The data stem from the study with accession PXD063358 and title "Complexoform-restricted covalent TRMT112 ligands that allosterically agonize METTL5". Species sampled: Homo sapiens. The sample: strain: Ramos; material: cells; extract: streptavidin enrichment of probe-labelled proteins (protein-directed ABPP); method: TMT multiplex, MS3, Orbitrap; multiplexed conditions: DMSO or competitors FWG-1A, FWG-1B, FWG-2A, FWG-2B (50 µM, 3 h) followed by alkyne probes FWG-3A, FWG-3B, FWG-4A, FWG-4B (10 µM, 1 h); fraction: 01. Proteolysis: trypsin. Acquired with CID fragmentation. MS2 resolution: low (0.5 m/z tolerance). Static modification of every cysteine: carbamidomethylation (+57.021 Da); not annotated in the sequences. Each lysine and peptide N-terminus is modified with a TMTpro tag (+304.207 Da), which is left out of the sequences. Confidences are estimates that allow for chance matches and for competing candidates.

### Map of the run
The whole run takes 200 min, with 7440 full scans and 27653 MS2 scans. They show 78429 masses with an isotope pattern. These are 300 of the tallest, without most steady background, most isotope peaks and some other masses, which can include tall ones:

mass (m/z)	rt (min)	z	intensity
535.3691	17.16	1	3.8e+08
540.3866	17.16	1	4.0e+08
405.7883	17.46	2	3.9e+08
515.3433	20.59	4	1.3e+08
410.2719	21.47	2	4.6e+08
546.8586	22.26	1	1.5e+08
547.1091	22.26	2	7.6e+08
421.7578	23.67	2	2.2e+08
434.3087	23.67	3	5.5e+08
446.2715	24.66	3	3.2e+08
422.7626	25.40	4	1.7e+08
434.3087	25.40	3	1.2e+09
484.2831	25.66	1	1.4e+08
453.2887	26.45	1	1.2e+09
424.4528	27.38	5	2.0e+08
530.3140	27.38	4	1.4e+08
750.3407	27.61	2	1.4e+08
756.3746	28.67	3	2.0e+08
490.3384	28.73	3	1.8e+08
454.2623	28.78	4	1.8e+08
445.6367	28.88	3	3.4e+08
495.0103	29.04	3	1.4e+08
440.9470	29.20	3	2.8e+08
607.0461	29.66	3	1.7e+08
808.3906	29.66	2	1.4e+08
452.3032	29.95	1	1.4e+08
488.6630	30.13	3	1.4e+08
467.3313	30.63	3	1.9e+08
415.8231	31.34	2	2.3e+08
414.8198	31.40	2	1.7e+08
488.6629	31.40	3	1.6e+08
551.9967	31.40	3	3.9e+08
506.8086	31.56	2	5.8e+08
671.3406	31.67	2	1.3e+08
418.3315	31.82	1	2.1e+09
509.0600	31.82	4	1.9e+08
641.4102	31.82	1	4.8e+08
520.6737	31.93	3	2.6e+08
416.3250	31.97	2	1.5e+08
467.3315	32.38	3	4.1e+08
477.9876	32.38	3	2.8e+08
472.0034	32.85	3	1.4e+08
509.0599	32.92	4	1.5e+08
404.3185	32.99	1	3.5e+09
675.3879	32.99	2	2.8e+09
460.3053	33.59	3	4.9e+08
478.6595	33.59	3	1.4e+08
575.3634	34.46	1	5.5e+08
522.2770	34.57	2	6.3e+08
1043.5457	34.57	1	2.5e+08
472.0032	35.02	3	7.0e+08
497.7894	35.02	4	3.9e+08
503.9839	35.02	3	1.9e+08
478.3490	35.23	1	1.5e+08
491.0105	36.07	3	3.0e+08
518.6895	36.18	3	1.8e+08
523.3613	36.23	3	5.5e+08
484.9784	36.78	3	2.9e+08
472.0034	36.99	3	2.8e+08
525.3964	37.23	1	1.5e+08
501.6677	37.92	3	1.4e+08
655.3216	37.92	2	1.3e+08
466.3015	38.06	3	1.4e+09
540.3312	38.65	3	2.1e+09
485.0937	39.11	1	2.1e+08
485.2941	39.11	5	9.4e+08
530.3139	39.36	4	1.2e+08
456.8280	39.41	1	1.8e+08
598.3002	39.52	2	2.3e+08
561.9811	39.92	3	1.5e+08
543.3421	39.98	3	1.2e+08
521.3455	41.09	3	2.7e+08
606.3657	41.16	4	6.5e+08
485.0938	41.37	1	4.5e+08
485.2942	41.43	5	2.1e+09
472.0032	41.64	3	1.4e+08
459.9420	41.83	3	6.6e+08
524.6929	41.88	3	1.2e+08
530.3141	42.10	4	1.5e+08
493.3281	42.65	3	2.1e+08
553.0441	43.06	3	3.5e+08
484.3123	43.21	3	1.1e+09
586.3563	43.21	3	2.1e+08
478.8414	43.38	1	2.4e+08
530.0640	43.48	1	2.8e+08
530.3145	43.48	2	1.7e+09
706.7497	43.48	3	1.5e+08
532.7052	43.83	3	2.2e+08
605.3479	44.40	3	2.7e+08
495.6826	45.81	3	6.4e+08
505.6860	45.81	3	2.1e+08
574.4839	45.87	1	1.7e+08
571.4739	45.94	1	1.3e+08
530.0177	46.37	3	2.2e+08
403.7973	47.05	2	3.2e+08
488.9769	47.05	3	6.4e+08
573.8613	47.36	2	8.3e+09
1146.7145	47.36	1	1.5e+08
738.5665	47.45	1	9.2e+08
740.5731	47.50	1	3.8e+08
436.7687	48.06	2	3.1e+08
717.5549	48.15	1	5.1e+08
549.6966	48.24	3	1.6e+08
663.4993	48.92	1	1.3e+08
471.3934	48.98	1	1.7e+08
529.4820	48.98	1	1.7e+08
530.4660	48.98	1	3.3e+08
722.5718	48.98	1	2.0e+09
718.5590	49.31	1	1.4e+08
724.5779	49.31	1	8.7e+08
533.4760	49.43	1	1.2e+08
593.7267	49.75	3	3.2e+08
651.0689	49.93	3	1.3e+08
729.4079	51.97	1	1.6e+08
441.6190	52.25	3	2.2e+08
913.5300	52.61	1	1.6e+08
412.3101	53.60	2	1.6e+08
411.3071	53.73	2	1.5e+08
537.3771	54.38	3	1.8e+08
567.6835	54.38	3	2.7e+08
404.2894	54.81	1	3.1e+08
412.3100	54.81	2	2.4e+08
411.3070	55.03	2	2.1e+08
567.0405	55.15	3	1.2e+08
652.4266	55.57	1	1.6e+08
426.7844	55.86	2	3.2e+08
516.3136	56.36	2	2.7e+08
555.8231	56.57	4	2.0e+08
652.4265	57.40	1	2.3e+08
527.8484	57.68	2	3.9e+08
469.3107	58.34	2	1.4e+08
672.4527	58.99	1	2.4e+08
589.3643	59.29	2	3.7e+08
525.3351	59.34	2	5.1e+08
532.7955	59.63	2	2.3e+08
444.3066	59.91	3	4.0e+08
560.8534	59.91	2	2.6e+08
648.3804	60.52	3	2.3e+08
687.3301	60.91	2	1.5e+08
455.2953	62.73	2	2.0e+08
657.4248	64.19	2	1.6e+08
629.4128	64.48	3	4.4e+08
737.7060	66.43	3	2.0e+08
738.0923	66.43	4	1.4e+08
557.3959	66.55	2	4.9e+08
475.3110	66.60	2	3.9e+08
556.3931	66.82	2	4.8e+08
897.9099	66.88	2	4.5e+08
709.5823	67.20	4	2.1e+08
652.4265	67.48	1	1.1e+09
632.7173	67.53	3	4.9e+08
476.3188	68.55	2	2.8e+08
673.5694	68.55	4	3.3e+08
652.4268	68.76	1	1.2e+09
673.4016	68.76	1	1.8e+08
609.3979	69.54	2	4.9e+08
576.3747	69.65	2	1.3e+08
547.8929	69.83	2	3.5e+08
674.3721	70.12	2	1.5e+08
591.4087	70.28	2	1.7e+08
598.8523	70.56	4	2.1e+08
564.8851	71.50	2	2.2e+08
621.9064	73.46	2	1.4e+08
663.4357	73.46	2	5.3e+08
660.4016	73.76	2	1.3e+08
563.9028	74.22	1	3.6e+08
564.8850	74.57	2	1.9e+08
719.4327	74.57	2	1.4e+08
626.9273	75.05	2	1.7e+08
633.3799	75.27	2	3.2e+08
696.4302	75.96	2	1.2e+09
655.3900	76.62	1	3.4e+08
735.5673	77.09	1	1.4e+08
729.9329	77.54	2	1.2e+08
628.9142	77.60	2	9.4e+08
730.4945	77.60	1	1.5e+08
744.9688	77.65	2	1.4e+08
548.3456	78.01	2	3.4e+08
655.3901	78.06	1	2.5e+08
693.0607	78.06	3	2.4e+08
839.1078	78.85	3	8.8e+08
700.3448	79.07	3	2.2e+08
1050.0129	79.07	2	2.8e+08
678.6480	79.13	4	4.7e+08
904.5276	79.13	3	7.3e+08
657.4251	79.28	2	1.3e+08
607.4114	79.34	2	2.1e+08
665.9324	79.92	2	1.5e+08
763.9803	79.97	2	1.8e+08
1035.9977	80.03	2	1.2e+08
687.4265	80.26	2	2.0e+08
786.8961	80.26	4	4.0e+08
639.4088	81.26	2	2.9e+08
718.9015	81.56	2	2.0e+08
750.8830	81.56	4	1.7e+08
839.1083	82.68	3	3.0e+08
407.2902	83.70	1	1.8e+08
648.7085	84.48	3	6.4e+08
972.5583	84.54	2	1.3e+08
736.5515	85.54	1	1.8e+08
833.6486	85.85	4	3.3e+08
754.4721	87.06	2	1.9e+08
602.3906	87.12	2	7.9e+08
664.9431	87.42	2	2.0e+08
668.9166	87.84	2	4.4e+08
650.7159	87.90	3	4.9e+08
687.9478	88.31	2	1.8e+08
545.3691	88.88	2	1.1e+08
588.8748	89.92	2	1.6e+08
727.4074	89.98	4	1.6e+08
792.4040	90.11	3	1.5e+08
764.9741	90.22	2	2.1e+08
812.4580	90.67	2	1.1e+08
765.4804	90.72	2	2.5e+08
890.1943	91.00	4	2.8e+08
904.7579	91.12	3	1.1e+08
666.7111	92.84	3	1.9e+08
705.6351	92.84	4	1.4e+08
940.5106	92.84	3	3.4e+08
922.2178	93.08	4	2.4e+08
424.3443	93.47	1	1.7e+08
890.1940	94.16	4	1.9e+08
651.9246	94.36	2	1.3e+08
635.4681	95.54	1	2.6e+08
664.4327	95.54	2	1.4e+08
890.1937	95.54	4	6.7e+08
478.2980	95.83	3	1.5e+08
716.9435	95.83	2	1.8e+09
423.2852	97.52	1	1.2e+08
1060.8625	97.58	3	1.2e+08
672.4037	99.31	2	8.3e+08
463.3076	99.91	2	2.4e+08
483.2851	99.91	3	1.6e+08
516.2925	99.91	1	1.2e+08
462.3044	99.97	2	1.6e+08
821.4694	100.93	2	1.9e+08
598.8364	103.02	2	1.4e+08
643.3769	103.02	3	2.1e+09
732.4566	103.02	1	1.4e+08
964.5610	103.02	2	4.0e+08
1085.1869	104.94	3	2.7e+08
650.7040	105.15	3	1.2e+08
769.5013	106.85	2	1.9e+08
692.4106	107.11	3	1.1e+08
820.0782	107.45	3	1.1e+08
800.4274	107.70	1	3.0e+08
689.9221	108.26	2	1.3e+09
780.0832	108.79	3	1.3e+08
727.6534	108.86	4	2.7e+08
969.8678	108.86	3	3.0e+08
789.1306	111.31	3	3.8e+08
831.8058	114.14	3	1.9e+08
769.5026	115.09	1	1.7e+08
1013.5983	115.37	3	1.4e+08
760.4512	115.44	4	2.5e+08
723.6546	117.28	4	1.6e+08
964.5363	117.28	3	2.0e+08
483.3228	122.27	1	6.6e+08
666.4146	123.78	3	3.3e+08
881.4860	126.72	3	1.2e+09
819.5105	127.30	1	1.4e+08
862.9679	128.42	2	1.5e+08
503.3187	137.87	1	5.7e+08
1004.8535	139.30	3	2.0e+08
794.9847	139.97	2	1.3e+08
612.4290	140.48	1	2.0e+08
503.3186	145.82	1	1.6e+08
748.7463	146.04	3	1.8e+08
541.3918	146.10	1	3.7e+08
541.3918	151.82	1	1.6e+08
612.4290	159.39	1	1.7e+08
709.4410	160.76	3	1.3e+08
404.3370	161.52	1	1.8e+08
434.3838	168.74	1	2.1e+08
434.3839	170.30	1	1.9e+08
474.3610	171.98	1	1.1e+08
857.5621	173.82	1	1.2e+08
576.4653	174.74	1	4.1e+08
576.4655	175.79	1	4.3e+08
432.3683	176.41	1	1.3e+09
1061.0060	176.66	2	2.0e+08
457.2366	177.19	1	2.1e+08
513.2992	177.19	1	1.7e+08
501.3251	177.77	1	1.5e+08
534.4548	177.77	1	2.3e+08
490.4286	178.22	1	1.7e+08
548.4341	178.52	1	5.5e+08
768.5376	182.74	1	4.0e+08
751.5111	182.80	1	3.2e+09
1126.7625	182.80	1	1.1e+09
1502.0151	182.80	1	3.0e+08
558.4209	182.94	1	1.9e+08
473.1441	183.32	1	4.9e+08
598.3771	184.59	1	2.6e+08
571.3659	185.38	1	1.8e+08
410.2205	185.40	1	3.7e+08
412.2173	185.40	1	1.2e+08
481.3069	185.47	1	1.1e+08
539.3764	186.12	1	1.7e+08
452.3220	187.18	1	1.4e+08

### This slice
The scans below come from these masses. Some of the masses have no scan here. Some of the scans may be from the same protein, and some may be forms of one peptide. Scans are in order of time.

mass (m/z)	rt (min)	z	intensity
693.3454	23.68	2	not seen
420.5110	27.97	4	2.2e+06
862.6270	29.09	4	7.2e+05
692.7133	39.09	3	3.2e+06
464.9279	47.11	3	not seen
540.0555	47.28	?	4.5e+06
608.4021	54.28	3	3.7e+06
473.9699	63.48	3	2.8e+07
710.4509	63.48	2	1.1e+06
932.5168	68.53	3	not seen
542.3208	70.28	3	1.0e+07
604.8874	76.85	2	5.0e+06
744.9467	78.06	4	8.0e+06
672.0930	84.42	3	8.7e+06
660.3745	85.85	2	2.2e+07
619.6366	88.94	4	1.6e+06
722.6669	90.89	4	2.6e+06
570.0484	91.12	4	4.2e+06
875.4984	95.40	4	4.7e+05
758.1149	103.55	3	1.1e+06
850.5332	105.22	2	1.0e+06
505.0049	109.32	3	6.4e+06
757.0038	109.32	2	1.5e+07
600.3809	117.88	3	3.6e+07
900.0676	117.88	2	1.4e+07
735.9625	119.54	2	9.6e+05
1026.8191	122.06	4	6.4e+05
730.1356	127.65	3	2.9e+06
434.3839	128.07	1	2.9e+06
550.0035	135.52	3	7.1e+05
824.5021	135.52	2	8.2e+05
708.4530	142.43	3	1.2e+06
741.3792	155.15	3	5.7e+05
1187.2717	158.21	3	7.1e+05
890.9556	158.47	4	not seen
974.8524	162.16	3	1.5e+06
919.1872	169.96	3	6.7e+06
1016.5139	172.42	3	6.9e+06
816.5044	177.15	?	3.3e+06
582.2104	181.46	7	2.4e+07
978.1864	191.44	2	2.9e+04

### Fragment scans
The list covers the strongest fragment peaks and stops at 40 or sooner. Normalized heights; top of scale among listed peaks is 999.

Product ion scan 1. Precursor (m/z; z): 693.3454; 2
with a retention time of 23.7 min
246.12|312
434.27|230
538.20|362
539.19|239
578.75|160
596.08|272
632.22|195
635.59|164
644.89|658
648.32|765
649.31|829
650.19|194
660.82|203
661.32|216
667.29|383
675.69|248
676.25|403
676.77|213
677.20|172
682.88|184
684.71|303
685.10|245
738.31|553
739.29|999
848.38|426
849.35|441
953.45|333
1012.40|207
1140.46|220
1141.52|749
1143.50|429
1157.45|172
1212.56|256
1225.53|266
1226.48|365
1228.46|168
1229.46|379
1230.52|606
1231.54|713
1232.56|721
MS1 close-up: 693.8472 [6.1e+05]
Labelled peaks: 246.12 y2, 434.27 b1, 538.20 y4, 648.32 b3, 667.29 y5, 685.10 precursor-NH3++, 738.31 y6, 848.38 b5, 1140.46 b7
Candidate peptides:
1) EVDAEYEAR, 99%
Protein: ADP-ribosylation factor GTPase-activating protein 2 (ARFGAP2, Q8N6H7)

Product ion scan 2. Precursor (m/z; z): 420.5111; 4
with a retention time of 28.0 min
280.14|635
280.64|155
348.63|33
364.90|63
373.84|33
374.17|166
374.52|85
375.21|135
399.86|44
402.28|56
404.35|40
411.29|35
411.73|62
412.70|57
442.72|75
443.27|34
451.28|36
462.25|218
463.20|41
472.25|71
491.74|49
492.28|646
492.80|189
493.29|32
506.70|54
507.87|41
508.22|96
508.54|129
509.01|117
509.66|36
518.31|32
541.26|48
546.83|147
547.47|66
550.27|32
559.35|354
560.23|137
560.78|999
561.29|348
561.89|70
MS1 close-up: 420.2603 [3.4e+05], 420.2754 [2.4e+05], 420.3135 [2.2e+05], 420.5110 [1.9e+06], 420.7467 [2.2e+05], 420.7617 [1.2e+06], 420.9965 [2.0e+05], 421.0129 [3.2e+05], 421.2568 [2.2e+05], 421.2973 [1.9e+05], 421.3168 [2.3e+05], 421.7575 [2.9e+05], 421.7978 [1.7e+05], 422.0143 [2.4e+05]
Labelled peaks: 280.14 y5++, 374.52 b4+++, 462.25 y4, 463.20 y4 M+1, 492.28 b3++, 559.35 y5, 560.23 y5 M+1, 560.78 b4++
Candidate peptides:
1) KFVHPSLSR, 99%
Protein: Receptor expression-enhancing protein 4 (REEP4, Q9H6H4)

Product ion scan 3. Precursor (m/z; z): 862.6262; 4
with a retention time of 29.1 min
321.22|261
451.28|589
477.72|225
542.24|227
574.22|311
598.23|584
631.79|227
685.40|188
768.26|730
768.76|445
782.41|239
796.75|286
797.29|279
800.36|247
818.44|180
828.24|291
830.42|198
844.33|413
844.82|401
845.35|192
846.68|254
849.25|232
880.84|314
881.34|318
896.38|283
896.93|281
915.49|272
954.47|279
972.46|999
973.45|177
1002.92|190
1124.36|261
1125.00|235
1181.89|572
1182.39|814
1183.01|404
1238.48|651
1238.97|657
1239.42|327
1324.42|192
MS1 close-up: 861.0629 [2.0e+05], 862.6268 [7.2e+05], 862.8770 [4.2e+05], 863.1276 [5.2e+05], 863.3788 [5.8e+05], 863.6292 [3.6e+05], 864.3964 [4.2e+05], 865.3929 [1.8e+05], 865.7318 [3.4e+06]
Labelled peaks: 451.28 y1, 574.22 b7++, 598.23 y2, 631.79 b8++, 685.40 y3, 768.26 b11++, 782.41 y4-H2O, 796.75 b12++, 800.36 y4, 844.33 y12++, 881.34 b14++, 915.49 y5, 954.47 y6-H2O, 972.46 y6, 973.45 y6 M+1, 1002.92 b16++, 1124.36 b18++, 1182.39 b19++, 1238.97 b20++, 1324.42 b22++
Candidate peptides:
1) SHEM[Oxidation]ENVDSGEGPANEDEDIGDDSM[Oxidation]K, 99%
Protein: Zinc finger protein Aiolos (IKZF3, Q9UKT9)

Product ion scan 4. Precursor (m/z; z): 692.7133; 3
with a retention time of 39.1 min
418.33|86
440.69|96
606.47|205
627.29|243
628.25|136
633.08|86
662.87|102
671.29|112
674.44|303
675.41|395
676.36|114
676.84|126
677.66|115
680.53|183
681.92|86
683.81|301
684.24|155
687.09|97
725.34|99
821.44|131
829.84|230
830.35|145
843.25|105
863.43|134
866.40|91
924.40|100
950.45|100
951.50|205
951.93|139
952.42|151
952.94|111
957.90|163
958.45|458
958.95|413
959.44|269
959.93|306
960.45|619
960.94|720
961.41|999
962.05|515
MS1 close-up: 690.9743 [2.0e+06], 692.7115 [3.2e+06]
Labelled peaks: 418.33 b1, 440.69 y8++, 627.29 y6, 687.09 precursor-H2O+++, 725.34 b10++, 821.44 b5, 829.84 y15++, 866.40 b13++, 950.45 b6-H2O, 951.50 b15++ or b6-NH3
Candidate peptides:
1) ISQSTFNNPRPGQLGR, 90%
Protein: Nuclear receptor coactivator 2 (NCOA2, Q15596)

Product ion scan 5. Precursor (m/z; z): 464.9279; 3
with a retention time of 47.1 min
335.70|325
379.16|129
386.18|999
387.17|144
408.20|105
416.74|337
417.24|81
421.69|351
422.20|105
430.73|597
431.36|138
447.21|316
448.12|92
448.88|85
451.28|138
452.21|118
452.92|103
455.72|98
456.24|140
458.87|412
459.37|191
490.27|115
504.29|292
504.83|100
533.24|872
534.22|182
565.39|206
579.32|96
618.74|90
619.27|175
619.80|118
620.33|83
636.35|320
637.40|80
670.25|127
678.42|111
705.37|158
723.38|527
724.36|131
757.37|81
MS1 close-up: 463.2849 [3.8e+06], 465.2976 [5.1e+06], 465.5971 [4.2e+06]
Labelled peaks: 335.70 y5++, 379.16 y6++, 386.18 y3, 387.17 y3 M+1, 421.69 b5-H2O++, 430.73 b5++, 458.87 precursor-H2O+++, 504.29 b6++, 533.24 y4, 534.22 y4 M+1, 565.39 b2, 636.35 b3, 637.40 b3 M+1, 670.25 y5, 705.37 b4-H2O, 723.38 b4, 724.36 b4 M+1, 757.37 y6
Candidate peptides:
1) FLASHFPNR, 99%
Protein: Myb-related protein B (MYBL2, P10244)

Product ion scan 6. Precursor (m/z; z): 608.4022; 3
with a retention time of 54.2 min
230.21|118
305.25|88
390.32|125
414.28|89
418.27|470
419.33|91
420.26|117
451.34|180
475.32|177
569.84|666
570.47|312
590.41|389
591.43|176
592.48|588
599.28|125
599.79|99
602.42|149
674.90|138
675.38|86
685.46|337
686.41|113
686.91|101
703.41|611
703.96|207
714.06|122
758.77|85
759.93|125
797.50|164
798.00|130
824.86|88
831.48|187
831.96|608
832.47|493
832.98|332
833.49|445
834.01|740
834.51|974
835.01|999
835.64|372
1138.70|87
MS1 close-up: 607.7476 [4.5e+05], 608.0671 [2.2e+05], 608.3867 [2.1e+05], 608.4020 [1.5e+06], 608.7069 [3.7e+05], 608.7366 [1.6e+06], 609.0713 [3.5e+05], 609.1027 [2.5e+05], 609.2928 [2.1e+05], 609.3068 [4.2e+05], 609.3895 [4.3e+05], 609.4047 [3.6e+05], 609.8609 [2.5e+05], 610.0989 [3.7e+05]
Labelled peaks: 390.32 a1, 418.27 b1, 419.33 b1 M+1, 420.26 b6++, 451.34 y1, 475.32 b2, 569.84 y5++, 602.42 precursor-H2O+++, 674.90 y7++, 685.46 b4, 686.41 b4 M+1, 686.91 b8++, 703.41 y8++, 1138.70 y5
Candidate peptides:
1) IGPLPGTKK, 99%
Protein: F-box only protein 5 (FBXO5, Q9UKT4)

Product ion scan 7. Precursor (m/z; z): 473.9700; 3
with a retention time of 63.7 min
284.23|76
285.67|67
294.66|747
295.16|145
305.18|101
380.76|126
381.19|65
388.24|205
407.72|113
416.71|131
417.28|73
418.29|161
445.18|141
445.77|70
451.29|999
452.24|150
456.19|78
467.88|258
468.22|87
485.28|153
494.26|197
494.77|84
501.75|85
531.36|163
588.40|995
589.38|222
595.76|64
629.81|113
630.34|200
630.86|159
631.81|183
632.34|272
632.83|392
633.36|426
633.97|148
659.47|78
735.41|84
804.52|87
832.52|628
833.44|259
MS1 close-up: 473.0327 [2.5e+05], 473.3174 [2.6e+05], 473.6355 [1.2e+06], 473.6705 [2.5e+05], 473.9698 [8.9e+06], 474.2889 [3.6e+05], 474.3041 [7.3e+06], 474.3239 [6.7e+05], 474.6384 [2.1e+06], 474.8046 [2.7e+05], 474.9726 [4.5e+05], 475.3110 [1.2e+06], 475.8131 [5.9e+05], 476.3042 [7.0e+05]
Labelled peaks: 294.66 y2++ or b3++, 407.72 b5-H2O++ or y4-H2O++, 416.71 y4++ or b5++, 418.29 b1, 445.18 y5++, 451.29 y1, 452.24 y1 M+1, 468.22 precursor-H2O+++, 485.28 b6++, 501.75 y6++, 531.36 b2, 588.40 y2 or b3, 735.41 y3, 832.52 y4 or b5
Candidate peptides:
1) ILGPFHK, 99%
Protein: Structural maintenance of chromosomes protein 4 (SMC4, Q9NTJ3)

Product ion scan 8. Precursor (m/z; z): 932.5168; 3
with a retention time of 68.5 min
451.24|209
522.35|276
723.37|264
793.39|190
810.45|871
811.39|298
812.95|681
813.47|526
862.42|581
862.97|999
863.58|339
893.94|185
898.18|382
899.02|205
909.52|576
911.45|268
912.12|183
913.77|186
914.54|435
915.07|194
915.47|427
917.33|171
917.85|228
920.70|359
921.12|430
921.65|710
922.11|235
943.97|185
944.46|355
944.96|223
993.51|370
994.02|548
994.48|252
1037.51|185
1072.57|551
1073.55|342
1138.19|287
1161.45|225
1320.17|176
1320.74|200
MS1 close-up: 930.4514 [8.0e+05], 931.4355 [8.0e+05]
Labelled peaks: 451.24 y1, 522.35 y2, 723.37 y4, 793.39 y5-NH3, 810.45 y5, 811.39 y5 M+1, 812.95 b8++, 862.97 b9++, 909.52 y6, 921.65 b3, 944.46 b10++, 994.02 b11++, 1037.51 b12++, 1072.57 y7, 1073.55 y7 M+1
Candidate peptides:
1) KSPQTCWQVYVSNSAK, 99%
Protein: Integrator complex subunit 6 (INTS6, Q9UL03)

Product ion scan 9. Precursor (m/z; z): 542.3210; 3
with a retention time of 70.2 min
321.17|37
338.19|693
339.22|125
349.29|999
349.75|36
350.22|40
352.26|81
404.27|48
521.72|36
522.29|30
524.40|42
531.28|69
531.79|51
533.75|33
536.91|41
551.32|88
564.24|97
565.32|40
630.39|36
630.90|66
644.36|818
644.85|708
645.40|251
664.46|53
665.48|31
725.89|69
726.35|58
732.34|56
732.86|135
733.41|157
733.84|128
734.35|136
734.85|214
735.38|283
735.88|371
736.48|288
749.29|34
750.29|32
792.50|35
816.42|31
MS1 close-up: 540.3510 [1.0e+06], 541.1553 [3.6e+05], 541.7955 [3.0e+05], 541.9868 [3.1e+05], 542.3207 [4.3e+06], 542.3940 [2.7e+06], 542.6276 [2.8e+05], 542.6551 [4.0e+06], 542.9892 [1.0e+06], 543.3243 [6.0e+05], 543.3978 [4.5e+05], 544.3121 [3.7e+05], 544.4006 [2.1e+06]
Labelled peaks: 338.19 y2, 404.27 b1, 531.28 b6++, 551.32 b2, 564.24 y4, 565.32 y4 M+1, 644.36 b8++, 664.46 b3, 725.89 b9++, 792.50 b4, 816.42 y6-NH3
Candidate peptides:
1) VFLQLRPEYR, 99%
Protein: FAST kinase domain-containing protein 5, mitochondrial (FASTKD5, Q7L8L6)

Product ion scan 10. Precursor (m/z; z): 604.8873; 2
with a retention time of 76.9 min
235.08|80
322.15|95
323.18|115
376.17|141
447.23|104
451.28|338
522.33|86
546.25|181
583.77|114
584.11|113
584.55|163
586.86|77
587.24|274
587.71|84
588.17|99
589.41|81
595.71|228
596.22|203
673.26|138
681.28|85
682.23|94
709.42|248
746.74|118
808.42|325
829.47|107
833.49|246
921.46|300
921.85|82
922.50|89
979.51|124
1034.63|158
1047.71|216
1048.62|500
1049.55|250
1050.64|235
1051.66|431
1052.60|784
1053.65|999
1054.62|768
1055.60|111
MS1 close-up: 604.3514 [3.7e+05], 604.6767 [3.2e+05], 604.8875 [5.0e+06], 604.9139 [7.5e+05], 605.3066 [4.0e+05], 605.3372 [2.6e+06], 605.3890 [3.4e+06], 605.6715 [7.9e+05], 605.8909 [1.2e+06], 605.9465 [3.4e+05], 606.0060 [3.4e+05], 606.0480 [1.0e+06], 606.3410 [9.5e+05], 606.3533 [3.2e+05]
Labelled peaks: 376.17 b1, 447.23 b2, 546.25 b3, 595.71 precursor-H2O++, 709.42 b4, 808.42 b5, 833.49 y7, 921.46 b6, 1034.63 b7
Candidate peptides:
1) AAVYVLIR, 99%
Protein: tRNA (guanine(6)-N(2))-methyltransferase THUMP3 (THUMPD3, Q9BV44)

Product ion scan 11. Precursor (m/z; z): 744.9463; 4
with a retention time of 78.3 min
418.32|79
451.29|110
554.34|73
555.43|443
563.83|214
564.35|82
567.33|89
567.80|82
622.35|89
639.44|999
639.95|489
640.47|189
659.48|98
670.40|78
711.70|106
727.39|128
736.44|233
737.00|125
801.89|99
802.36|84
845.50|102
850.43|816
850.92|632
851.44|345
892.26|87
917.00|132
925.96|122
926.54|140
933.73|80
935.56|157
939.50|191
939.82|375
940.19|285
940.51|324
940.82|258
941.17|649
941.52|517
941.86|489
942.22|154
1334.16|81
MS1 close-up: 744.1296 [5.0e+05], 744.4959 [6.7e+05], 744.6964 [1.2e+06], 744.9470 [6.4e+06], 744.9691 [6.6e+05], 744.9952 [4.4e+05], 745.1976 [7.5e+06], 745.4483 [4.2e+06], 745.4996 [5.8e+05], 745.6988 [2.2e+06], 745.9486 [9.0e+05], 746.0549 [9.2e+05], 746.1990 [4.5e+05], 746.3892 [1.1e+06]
Labelled peaks: 418.32 b1, 451.29 y1, 563.83 y4++, 567.33 y9+++, 639.44 b5++, 659.48 b3, 711.70 y10+++, 727.39 b7-H2O++, 736.44 b7++, 801.89 y8++, 845.50 b4, 850.43 y9++, 917.00 b10-H2O++, 926.54 b10++
Candidate peptides:
1) IQLWKPPYTDENKK, 99%
Protein: NEDD8 ultimate buster 1 (NUB1, Q9Y5A7)

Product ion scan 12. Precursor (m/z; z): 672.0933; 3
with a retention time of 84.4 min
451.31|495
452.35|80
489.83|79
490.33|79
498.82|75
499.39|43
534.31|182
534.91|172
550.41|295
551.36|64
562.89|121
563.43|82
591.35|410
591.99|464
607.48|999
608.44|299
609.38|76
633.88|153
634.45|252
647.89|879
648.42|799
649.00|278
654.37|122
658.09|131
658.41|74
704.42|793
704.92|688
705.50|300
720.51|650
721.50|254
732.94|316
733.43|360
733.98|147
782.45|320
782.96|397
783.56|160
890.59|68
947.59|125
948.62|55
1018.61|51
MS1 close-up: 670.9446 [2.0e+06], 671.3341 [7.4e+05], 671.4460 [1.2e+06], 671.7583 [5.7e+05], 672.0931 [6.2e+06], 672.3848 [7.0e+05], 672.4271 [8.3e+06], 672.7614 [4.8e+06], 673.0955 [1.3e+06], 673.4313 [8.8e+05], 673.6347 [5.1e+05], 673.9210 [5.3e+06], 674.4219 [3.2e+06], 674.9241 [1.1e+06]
Labelled peaks: 451.31 y1, 452.35 y1 M+1, 498.82 b6++, 534.31 b7++, 550.41 y2, 551.36 y2 M+1, 562.89 b8++, 591.35 b9++, 607.48 y3, 608.44 y3 M+1, 647.89 b10++, 704.42 b11++, 720.51 y4, 721.50 y4 M+1, 732.94 b12++, 782.96 b13++, 890.59 y6, 947.59 y7, 948.62 y7 M+1, 1018.61 y8
Candidate peptides:
1) LIHQSLAGGIIGVK, 99%
Protein: Heterogeneous nuclear ribonucleoprotein K (HNRNPK, P61978)

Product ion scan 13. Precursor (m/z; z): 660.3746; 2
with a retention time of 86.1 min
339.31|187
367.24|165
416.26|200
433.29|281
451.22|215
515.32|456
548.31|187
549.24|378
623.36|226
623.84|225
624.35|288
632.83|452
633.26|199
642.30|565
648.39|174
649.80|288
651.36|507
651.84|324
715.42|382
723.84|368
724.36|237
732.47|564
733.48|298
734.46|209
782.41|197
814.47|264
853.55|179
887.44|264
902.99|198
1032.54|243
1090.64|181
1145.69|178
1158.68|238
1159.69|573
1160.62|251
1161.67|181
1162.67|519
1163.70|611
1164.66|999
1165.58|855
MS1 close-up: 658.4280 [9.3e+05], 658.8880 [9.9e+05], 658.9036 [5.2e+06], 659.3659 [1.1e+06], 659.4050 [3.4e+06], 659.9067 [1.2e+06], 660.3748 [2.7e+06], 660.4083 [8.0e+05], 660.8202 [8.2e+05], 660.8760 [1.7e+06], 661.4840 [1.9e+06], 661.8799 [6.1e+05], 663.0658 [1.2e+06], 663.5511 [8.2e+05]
Labelled peaks: 433.29 b1, 623.36 a3, 651.84 precursor-H2O++, 814.47 b4, 887.44 y7, 1032.54 b6, 1145.69 b7
Candidate peptides:
1) QAFYFALR, 90%
Protein: Structural maintenance of chromosomes protein 4 (SMC4, Q9NTJ3)

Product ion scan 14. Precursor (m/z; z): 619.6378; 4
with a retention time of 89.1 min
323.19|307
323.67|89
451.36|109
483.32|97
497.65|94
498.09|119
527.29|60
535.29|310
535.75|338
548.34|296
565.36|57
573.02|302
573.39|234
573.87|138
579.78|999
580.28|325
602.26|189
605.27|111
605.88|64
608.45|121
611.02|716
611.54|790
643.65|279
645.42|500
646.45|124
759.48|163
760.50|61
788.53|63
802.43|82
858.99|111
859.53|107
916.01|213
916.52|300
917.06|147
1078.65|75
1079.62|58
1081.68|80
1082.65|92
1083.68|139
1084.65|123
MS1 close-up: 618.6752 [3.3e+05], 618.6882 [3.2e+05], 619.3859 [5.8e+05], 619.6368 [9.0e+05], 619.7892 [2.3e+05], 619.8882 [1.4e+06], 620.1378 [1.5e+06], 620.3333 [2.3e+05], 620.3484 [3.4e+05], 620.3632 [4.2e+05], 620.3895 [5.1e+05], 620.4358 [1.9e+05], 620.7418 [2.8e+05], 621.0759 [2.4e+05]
Labelled peaks: 323.19 y3++, 451.36 y1, 483.32 b3++, 535.75 b8+++, 548.34 y2, 573.02 b9+++, 611.02 b10+++, 643.65 b11+++, 645.42 y3, 646.45 y3 M+1, 759.48 y4, 760.50 y4 M+1, 802.43 b8++, 858.99 b9++, 916.52 b10++, 1081.68 y7-NH3
Candidate peptides:
1) LKDFHQLLLNPPK, 99%
Protein: Serine/threonine-protein phosphatase 6 regulatory subunit 2 (PPP6R2, O75170)

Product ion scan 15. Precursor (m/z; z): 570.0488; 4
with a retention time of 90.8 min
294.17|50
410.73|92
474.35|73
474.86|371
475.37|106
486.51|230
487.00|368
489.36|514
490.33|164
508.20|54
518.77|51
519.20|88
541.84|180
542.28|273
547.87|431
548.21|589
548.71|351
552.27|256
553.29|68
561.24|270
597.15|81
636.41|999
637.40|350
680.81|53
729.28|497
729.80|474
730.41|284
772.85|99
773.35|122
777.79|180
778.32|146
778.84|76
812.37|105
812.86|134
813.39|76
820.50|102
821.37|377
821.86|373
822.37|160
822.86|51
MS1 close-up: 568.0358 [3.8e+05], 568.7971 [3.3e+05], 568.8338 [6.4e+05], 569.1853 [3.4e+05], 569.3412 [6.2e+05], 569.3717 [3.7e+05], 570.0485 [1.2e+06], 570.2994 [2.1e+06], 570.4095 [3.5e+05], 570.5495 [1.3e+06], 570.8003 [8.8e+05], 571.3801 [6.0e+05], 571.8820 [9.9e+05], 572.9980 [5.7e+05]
Labelled peaks: 486.51 y4 or y13+++, 489.36 b2, 490.33 b2 M+1, 548.21 y15+++, 597.15 y16+++, 636.41 b3, 637.40 b3 M+1, 680.81 y12++, 729.28 y13++, 773.35 y14++, 820.50 b5, 821.37 y15++
Candidate peptides:
1) LAFPSPFGHLSEGFSHSR, 90%
Protein: Sequestosome-1 (SQSTM1, Q13501)

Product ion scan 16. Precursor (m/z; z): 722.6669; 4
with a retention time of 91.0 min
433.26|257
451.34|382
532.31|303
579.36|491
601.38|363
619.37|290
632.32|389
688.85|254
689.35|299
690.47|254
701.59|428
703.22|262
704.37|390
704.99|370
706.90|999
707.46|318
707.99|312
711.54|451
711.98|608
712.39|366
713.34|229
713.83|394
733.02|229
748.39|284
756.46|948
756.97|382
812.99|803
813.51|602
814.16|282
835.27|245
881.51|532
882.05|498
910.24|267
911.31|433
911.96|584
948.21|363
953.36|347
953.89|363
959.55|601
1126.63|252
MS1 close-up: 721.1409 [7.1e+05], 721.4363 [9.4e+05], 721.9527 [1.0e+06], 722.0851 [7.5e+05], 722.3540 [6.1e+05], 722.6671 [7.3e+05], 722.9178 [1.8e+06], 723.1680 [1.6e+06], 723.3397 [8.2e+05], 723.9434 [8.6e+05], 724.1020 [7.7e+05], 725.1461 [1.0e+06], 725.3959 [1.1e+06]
Labelled peaks: 433.26 y1-H2O, 451.34 y1, 579.36 y2, 632.32 b8++, 688.85 b9++, 748.39 b4, 756.46 y11++, 812.99 y12++, 881.51 y13++, 1126.63 b7
Candidate peptides:
1) ICLGNTYHLGLRPGPELIQK, 90%
Protein: Queuine tRNA-ribosyltransferase catalytic subunit 1 (QTRT1, Q9BXR0)

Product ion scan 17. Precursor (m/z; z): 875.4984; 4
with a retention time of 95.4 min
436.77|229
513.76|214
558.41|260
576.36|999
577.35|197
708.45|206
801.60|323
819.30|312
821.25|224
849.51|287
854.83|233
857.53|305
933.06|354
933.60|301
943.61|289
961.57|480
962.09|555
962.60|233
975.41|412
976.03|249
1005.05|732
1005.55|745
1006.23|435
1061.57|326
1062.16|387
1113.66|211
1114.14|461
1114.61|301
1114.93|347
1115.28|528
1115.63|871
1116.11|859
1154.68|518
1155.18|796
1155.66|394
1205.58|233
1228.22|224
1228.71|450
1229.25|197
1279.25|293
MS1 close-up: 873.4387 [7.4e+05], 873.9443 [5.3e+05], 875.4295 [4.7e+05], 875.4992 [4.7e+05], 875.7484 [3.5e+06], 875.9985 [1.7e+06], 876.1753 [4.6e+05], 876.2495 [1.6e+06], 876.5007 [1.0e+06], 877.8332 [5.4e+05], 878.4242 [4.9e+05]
Labelled peaks: 436.77 b6++, 558.41 b3-H2O, 576.36 b3, 577.35 b3 M+1, 708.45 y17+++, 801.60 b5, 819.30 y20+++, 857.53 b15-H2O++, 933.06 y14++, 943.61 b7, 961.57 y15++, 975.41 y25+++, 1005.55 y16++, 1061.57 y17++, 1154.68 y19++, 1205.58 y11-NH3, 1228.22 y20++
Candidate peptides:
1) ASLPQAATFGELSGPLKPGSPYRPPVPR, 90%
Protein: Genetic suppressor element 1 (GSE1, Q14687)

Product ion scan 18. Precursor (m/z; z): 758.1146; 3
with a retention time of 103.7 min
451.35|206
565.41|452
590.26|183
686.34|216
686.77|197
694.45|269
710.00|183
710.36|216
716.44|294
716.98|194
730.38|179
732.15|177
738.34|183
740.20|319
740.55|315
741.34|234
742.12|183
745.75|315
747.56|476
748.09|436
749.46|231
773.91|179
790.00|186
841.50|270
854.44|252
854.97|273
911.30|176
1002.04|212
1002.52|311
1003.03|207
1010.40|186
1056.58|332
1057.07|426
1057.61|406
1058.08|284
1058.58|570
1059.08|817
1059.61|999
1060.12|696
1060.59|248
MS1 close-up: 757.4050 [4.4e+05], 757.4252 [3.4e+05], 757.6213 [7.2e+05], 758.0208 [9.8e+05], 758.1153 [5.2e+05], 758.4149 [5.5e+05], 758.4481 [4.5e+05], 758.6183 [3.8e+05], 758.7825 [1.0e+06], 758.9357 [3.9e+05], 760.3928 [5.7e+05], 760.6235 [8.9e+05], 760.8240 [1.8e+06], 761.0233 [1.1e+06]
Labelled peaks: 451.35 y1, 565.41 y3, 694.45 y4, 716.44 b10++, 790.00 b11++, 841.50 y5, 854.97 b12++, 911.30 y14++
Candidate peptides:
1) FTARPLVQTIFEGGK, 90%
Protein: Kinesin-like protein KIF2C (KIF2C, Q99661)

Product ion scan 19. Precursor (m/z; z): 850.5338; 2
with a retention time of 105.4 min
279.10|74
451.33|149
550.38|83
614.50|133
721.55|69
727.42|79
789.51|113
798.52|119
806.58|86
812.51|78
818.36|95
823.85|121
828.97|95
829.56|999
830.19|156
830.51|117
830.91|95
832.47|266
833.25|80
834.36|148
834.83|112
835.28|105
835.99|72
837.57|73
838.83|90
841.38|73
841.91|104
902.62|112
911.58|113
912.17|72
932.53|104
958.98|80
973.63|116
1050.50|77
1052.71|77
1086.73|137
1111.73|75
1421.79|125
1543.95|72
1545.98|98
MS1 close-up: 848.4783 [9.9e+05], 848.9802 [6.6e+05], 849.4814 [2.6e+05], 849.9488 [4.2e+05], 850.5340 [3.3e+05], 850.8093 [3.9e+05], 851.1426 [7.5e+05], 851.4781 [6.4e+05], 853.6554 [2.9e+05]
Labelled peaks: 451.33 y1, 614.50 y2, 727.42 y3, 789.51 b5, 798.52 y4, 902.62 b6, 911.58 y5, 973.63 b7, 1086.73 b8, 1111.73 y7
Candidate peptides:
1) ANVSLLALYK, 99%
Protein: Small ribosomal subunit protein uS12 (RPS23, P62266)

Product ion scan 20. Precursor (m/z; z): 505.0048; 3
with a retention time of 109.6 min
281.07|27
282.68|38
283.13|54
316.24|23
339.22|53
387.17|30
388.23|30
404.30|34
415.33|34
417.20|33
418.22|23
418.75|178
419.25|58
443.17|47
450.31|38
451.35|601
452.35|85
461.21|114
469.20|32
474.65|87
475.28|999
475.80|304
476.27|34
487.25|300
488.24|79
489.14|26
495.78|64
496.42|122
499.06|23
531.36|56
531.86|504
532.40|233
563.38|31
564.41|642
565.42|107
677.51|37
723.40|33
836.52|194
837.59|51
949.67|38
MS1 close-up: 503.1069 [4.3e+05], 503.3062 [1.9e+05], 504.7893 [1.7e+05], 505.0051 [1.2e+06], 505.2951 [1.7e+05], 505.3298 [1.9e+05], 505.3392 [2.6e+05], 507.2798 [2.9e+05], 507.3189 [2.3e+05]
Labelled peaks: 418.75 b5++, 451.35 y1, 452.35 y1 M+1, 475.80 b6++, 531.86 b7++, 564.41 y2, 677.51 y3, 723.40 b4, 836.52 b5, 837.59 b5 M+1, 949.67 b6
Candidate peptides:
1) LFASLLIK, 85%
2) LFASIILK, 10%
Protein: Brefeldin A-inhibited guanine nucleotide-exchange protein 2 (ARFGEF2, Q9Y6D5) (or a close relative)

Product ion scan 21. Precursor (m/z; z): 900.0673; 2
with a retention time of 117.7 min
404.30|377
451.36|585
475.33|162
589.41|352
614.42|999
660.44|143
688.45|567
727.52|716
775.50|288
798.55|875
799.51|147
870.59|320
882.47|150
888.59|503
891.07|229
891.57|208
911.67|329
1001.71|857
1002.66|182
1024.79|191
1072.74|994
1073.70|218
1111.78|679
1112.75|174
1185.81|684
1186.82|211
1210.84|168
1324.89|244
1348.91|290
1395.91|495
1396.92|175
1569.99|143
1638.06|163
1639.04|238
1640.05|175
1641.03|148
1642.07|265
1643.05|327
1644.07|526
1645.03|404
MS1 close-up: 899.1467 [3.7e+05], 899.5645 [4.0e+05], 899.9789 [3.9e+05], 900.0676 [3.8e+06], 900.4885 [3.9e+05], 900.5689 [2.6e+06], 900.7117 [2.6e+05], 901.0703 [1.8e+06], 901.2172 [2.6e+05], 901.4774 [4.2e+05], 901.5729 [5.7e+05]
Relative to scan 19, the neutral mass is about 99.07 Da heavier. Recurring here: that scan's y1, y2, y3, y4, y5 and y7. Moved by the same mass: that scan's b5 to 888.59 (b6 here), b6 to 1001.71 (b7 here), b7 to 1072.74 (b8 here), b8 to 1185.81 (b9 here).
Labelled peaks: 404.30 b1, 451.36 y1, 475.33 b2, 589.41 b3, 614.42 y2, 660.44 a4, 688.45 b4, 727.52 y3, 775.50 b5, 798.55 y4, 799.51 y4 M+1, 870.59 b6-H2O, 888.59 b6, 891.07 precursor-H2O++, 911.67 y5, 1001.71 b7, 1002.66 b7 M+1, 1024.79 y6, 1072.74 b8, 1073.70 b8 M+1, 1111.78 y7, 1112.75 y7 M+1, 1185.81 b9, 1186.82 b9 M+1, 1210.84 y8, 1324.89 y9, 1348.91 b10, 1395.91 y10, 1396.92 y10 M+1
Candidate peptides:
1) VANVSLLALYK, 99%
Protein: Small ribosomal subunit protein uS12 (RPS23, P62266)

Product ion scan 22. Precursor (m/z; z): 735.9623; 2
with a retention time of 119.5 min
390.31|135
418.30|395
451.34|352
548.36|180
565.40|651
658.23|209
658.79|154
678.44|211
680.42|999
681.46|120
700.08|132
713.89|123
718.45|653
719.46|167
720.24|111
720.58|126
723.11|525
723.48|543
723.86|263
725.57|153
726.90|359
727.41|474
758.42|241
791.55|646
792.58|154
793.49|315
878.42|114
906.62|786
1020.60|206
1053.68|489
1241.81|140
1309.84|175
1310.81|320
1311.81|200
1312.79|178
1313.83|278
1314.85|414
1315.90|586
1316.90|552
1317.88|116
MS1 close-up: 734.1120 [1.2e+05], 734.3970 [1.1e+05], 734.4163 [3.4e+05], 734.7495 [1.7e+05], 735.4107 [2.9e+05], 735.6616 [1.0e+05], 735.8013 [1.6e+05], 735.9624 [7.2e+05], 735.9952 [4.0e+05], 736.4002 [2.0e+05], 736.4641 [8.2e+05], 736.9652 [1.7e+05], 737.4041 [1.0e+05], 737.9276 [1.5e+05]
Labelled peaks: 390.31 a1, 418.30 b1, 451.34 y1, 548.36 y2-NH3 or b2-NH3, 565.40 y2 or b2, 678.44 y3, 680.42 b3, 681.46 b3 M+1, 727.41 precursor-H2O++, 791.55 y4, 792.58 y4 M+1, 793.49 b4, 906.62 y5, 1020.60 b6, 1053.68 y6
Candidate peptides:
1) LFDLLNK, 98%
Protein: Kinesin-like protein KIF2C (KIF2C, Q99661)

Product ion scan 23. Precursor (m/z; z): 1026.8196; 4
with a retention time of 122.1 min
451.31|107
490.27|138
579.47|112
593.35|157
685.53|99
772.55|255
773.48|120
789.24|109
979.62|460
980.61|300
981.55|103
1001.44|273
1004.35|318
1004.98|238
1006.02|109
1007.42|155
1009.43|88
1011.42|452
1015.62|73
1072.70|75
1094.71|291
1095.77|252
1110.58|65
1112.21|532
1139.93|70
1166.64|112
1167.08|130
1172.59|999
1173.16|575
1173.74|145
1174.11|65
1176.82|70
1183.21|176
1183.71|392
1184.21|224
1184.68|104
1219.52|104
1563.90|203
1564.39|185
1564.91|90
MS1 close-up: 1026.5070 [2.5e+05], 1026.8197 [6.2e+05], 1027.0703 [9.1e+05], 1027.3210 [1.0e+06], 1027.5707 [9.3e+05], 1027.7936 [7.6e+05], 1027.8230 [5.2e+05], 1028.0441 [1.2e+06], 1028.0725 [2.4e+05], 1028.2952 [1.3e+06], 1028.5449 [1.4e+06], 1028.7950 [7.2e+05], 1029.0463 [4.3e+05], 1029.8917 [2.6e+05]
Labelled peaks: 451.31 y1, 490.27 y7++, 579.47 y3, 685.53 b4, 772.55 b5, 773.48 b5 M+1, 979.62 y7, 980.61 y7 M+1, 1004.35 y24+++, 1094.71 b8, 1095.77 b8 M+1, 1172.59 y29-H2O+++, 1176.82 y10-H2O, 1183.21 b17++
Candidate peptides:
1) LGPISPPQPPSVSAWNKPLTSFGSAPSSEGAK, 60%
2) none of these, 40%
Protein: Protein PRRC2C (PRRC2C, Q9Y520), if the peptide is right

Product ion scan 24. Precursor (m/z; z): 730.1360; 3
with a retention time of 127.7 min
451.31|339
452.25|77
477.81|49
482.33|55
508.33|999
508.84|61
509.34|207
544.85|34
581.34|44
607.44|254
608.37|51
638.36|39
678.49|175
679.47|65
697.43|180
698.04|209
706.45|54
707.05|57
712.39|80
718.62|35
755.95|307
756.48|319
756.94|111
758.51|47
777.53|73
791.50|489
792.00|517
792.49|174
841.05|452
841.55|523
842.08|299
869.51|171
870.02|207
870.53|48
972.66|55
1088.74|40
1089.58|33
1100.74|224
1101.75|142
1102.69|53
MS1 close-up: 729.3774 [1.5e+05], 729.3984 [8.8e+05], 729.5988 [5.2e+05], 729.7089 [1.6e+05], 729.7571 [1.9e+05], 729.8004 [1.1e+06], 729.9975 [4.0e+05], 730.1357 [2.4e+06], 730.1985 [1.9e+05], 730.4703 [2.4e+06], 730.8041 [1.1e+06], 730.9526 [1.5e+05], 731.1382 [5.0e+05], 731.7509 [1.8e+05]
Labelled peaks: 451.31 y1, 452.25 y1 M+1, 508.33 y2, 544.85 y8++, 607.44 y3, 608.37 y3 M+1, 678.49 y4, 679.47 y4 M+1, 697.43 b10-H2O++, 706.45 b10++, 756.48 b11++, 758.51 b4, 777.53 y5, 792.00 b12++, 841.05 b13++, 869.51 b14++, 972.66 b6, 1088.74 y8, 1089.58 y8 M+1, 1100.74 b7, 1101.75 b7 M+1
Candidate peptides:
1) QVILTLQPTLVAVGK, 99%
Protein: Intercellular adhesion molecule 2 (ICAM2, P13598)

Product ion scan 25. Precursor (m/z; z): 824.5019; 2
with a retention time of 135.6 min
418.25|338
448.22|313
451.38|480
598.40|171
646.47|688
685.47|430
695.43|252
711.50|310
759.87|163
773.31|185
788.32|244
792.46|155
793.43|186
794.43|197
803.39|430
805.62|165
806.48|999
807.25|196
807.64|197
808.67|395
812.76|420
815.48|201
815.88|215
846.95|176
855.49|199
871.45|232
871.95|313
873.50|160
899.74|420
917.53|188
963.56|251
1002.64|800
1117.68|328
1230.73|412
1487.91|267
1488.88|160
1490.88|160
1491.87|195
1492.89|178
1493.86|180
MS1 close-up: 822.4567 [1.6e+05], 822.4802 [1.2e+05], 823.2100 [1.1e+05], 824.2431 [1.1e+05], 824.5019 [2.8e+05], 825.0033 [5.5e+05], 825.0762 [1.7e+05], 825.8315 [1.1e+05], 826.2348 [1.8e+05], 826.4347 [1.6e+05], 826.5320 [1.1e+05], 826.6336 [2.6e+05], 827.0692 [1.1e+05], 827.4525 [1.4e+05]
Labelled peaks: 418.25 b1, 451.38 y1, 598.40 y2, 646.47 b3, 685.47 y3, 793.43 b4, 815.48 precursor-H2O++, 855.49 y5, 963.56 b6, 1002.64 y6, 1117.68 y7, 1230.73 y8
Candidate peptides:
1) LIDFGLSFK, 99%
Protein: Serine/threonine-protein kinase Kist (UHMK1, Q8TAS1)

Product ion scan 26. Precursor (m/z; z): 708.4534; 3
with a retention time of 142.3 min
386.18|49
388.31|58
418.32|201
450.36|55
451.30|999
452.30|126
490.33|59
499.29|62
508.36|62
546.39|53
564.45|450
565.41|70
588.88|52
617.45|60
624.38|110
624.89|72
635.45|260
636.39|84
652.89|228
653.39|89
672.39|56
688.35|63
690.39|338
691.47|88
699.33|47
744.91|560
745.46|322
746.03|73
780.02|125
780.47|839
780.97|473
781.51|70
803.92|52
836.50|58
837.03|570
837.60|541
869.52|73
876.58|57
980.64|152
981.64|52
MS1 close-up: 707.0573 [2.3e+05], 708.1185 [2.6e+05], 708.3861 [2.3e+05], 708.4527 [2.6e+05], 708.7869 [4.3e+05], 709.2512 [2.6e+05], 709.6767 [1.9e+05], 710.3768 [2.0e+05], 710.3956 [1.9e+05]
Labelled peaks: 418.32 b1, 451.30 y1, 452.30 y1 M+1, 546.39 y2-H2O, 564.45 y2, 565.41 y2 M+1, 588.88 b9++, 617.45 y3-H2O, 624.38 b10++, 635.45 y3, 636.39 y3 M+1, 652.89 b11++, 744.91 b13++, 780.47 b14++, 837.03 b15++, 876.58 y6, 980.64 b7, 981.64 b7 M+1
Candidate peptides:
1) LPPPLSAPVAGLAALK, 90%
Protein: Chromobox protein homolog 2 (CBX2, Q14781)

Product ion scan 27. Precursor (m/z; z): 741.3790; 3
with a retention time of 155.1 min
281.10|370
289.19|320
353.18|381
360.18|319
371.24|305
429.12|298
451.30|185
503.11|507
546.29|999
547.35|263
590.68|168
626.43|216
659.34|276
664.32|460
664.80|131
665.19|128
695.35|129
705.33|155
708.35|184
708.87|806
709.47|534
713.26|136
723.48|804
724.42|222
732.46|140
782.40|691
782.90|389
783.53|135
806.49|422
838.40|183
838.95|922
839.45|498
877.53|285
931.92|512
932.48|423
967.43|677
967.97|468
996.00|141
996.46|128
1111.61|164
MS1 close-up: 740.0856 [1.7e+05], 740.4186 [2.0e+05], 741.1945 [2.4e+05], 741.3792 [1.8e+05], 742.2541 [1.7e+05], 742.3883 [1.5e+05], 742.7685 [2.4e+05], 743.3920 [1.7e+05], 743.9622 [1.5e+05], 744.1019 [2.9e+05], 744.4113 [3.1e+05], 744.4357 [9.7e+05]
Labelled peaks: 289.19 y3, 360.18 y4, 546.29 y5, 547.35 y5 M+1, 659.34 y6, 664.32 b10-H2O++, 708.87 b11++, 732.46 b5-H2O, 782.40 b12++, 806.49 y7, 838.95 b13++, 877.53 y8, 931.92 b14++, 967.43 b15++, 996.00 b16++, 1111.61 y10 or b8
Candidate peptides:
1) SASSLTMESFAFLWAGGR, 90%
Protein: Heterogeneous nuclear ribonucleoprotein U (HNRNPU, Q00839)

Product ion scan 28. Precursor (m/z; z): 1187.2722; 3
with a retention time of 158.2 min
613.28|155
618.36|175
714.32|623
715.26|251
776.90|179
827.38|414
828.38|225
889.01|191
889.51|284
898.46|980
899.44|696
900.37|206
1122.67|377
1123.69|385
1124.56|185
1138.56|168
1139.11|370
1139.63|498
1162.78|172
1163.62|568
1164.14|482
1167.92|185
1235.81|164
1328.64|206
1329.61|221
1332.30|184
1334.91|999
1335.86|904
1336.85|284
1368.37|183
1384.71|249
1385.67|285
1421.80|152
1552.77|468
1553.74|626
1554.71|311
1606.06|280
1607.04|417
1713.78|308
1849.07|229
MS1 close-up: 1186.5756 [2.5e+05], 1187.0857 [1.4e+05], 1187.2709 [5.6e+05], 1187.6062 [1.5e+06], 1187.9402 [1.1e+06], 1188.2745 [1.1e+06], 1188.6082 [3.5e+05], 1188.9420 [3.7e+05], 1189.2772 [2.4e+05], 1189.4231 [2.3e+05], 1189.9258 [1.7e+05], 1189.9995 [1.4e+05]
Labelled peaks: 613.28 y4, 618.36 b8++, 714.32 y5, 715.26 y5 M+1, 776.90 y14++, 827.38 y6, 828.38 y6 M+1, 889.01 b14++, 898.46 y7, 899.44 y7 M+1, 1122.67 b7, 1235.81 b8, 1334.91 b9, 1335.86 b9 M+1, 1384.71 y12, 1421.80 b10, 1552.77 y14, 1606.06 b12
Candidate peptides:
1) LYQSNLVLVSAINGACPAGGCLVALTCDYR, 90%
Protein: Enoyl-CoA delta isomerase 1, mitochondrial (ECI1, P42126)

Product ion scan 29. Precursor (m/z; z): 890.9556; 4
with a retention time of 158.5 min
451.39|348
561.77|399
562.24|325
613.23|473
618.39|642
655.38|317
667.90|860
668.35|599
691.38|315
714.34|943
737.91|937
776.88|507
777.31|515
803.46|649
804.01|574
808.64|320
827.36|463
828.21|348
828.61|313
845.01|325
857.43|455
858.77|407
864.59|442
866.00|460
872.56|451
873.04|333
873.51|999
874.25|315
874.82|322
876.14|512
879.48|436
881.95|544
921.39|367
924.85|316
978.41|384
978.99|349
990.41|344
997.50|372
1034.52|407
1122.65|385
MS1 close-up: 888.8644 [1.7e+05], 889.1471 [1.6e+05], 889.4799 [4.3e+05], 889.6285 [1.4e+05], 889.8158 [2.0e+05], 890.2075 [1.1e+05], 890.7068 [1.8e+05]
Labelled peaks: 613.23 y4, 714.34 y5, 827.36 y6, 921.39 y17++, 924.85 b15++, 978.41 y18++, 997.50 y8, 1034.52 y19++, 1122.65 b7
Candidate peptides:
1) LYQSNLVLVSAINGACPAGGCLVALTCDYR picked at isotope +1, 80%
2) LYQSNLVLVSAIN[Deamidated]GACPAGGCLVALTCDYR, 10%
Protein: Enoyl-CoA delta isomerase 1, mitochondrial (ECI1, P42126)

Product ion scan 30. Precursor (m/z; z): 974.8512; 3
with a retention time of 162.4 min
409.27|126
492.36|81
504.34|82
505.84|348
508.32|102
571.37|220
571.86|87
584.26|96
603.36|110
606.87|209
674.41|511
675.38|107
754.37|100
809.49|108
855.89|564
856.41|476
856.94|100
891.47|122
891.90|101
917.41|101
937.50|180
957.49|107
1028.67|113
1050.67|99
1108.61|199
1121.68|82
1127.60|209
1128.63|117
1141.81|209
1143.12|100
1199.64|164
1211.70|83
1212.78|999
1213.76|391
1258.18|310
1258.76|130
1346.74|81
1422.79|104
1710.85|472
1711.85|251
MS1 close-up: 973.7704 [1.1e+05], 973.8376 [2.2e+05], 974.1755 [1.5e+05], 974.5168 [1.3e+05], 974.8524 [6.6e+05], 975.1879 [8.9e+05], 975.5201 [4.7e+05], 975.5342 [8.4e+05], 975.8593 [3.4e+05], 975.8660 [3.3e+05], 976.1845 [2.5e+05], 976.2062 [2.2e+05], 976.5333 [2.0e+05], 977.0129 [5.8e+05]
Labelled peaks: 492.36 y4, 504.34 b2, 571.37 b9++, 603.36 b3, 606.87 b10++, 674.41 b4, 675.38 b4 M+1, 754.37 y6, 855.89 y16++, 891.47 y17++, 917.41 y7, 957.49 b7, 1028.67 b8, 1127.60 y9, 1128.63 y9 M+1, 1141.81 b9, 1212.78 b10, 1213.76 b10 M+1, 1710.85 y16, 1711.85 y16 M+1
Candidate peptides:
1) AQVAPVSALAPGGNSGNPIYDFFLGR, 90%
Protein: Delta(14)-sterol reductase TM7SF2 (TM7SF2, O76062)

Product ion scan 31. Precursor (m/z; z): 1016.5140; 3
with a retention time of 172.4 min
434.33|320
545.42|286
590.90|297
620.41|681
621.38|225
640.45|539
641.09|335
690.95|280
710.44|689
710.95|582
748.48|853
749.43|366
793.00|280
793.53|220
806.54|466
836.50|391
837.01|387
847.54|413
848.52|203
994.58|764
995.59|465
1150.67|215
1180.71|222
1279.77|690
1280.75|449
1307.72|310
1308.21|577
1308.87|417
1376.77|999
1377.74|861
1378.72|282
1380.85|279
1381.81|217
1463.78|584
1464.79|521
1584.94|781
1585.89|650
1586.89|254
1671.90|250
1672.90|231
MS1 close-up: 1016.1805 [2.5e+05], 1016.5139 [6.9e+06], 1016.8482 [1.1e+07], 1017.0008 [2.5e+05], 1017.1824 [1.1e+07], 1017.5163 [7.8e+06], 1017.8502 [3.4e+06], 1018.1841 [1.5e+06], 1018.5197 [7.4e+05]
Labelled peaks: 434.33 y3 or b1, 590.90 b8++, 620.41 y4, 621.38 y4 M+1, 640.45 y10++ or b9++, 690.95 b10++, 748.48 y5, 749.43 y5 M+1, 793.00 b12++, 806.54 b5, 836.50 b13++, 847.54 y6, 848.52 y6 M+1, 994.58 y7, 995.59 y7 M+1, 1150.67 b19++, 1180.71 b8, 1279.77 y10 or b9, 1307.72 y23++ or b21++, 1376.77 y11, 1377.74 y11 M+1, 1380.85 b10, 1381.81 b10 M+1, 1463.78 y12, 1464.79 y12 M+1, 1584.94 b12, 1585.89 b12 M+1, 1671.90 b13, 1672.90 b13 M+1
Candidate peptides:
1) ESATITCLVTGFSPADVFVQWMQR, 99%
Protein: Immunoglobulin heavy constant mu (IGHM, P01871) (or a close relative)

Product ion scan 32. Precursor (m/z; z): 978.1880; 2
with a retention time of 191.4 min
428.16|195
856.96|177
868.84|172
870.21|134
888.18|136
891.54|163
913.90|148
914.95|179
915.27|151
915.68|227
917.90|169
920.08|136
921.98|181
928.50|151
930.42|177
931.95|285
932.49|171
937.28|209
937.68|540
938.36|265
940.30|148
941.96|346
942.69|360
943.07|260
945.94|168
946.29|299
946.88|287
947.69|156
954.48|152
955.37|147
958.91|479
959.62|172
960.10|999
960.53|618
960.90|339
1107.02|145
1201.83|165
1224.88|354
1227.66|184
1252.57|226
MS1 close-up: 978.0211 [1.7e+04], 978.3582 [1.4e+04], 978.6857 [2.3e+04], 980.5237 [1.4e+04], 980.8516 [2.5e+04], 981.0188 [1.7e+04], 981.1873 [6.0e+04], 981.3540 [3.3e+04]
Labelled peaks: no ion series assigned
Candidate peptides: no peptide assigned

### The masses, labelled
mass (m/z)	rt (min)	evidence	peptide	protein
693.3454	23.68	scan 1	EVDAEYEAR	ARFGAP2
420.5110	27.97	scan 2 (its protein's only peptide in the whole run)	KFVHPSLSR	REEP4 (rests on one peptide)
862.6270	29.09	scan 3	SHEM[Oxidation]ENVDSGEGPANEDEDIGDDSM[Oxidation]K	IKZF3
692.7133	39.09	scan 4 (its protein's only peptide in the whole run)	ISQSTFNNPRPGQLGR	NCOA2 (rests on one peptide)
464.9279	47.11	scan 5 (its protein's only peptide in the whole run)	FLASHFPNR	MYBL2 (rests on one peptide)
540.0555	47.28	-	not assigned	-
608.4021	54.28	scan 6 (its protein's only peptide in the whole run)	IGPLPGTKK	FBXO5 (rests on one peptide)
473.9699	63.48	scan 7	ILGPFHK	SMC4
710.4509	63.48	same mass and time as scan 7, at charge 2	ILGPFHK	SMC4
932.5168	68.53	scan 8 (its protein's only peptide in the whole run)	KSPQTCWQVYVSNSAK	INTS6 (rests on one peptide)
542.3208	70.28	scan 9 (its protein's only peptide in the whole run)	VFLQLRPEYR	FASTKD5 (rests on one peptide)
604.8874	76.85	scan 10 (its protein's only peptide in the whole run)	AAVYVLIR	THUMPD3 (rests on one peptide)
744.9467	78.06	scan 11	IQLWKPPYTDENKK	NUB1
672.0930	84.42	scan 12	LIHQSLAGGIIGVK	HNRNPK
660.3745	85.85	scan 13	QAFYFALR	SMC4
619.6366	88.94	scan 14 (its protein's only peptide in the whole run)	LKDFHQLLLNPPK	PPP6R2 (rests on one peptide)
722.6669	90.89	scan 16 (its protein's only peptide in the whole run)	ICLGNTYHLGLRPGPELIQK	QTRT1 (rests on one peptide)
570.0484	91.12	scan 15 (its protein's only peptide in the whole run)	LAFPSPFGHLSEGFSHSR	SQSTM1 (rests on one peptide)
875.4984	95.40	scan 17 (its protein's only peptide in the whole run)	ASLPQAATFGELSGPLKPGSPYRPPVPR	GSE1 (rests on one peptide)
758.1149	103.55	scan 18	FTARPLVQTIFEGGK	KIF2C
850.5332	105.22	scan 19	ANVSLLALYK	RPS23
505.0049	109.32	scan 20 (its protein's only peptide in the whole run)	LFASLLIK	ARFGEF2 (or a close relative) (rests on one peptide)
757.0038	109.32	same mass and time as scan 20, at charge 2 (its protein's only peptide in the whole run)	LFASLLIK	ARFGEF2 (or a close relative) (rests on one peptide)
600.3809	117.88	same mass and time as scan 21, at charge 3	VANVSLLALYK	RPS23
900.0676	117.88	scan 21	VANVSLLALYK	RPS23
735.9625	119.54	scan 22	LFDLLNK	KIF2C
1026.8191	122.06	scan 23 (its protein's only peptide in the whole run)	LGPISPPQPPSVSAWNKPLTSFGSAPSSEGAK (uncertain)	PRRC2C, if the peptide is right (rests on one peptide)
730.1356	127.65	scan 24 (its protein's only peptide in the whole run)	QVILTLQPTLVAVGK	ICAM2 (rests on one peptide)
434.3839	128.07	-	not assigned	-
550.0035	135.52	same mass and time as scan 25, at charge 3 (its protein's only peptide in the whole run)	LIDFGLSFK	UHMK1 (rests on one peptide)
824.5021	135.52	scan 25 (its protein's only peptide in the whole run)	LIDFGLSFK	UHMK1 (rests on one peptide)
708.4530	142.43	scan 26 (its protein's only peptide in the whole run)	LPPPLSAPVAGLAALK	CBX2 (rests on one peptide)
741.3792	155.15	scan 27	SASSLTMESFAFLWAGGR	HNRNPU
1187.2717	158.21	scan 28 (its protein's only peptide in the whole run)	LYQSNLVLVSAINGACPAGGCLVALTCDYR	ECI1 (rests on one peptide)
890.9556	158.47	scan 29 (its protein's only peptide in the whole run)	LYQSNLVLVSAINGACPAGGCLVALTCDYR picked at isotope +1 (uncertain)	ECI1 (rests on one peptide)
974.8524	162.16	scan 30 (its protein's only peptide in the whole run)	AQVAPVSALAPGGNSGNPIYDFFLGR	TM7SF2 (rests on one peptide)
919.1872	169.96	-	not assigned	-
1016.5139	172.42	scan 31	ESATITCLVTGFSPADVFVQWMQR	IGHM (or a close relative)
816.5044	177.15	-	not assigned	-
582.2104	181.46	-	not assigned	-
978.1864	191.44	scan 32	not assigned	-

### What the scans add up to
- Scans 7 and 13: 2 peptides of Structural maintenance of chromosomes protein 4 (SMC4, Q9NTJ3). These scans cover residues 100-106 and 706-713 of its 1288 residues.
- Scans 18 and 22: 2 peptides of Kinesin-like protein KIF2C (KIF2C, Q99661). These scans cover residues 327-341 and 409-415 of its 725 residues.
- Scans 19 and 21: 2 peptides of Small ribosomal subunit protein uS12 (RPS23, P62266). These scans cover residues 125-135 of its 143 residues.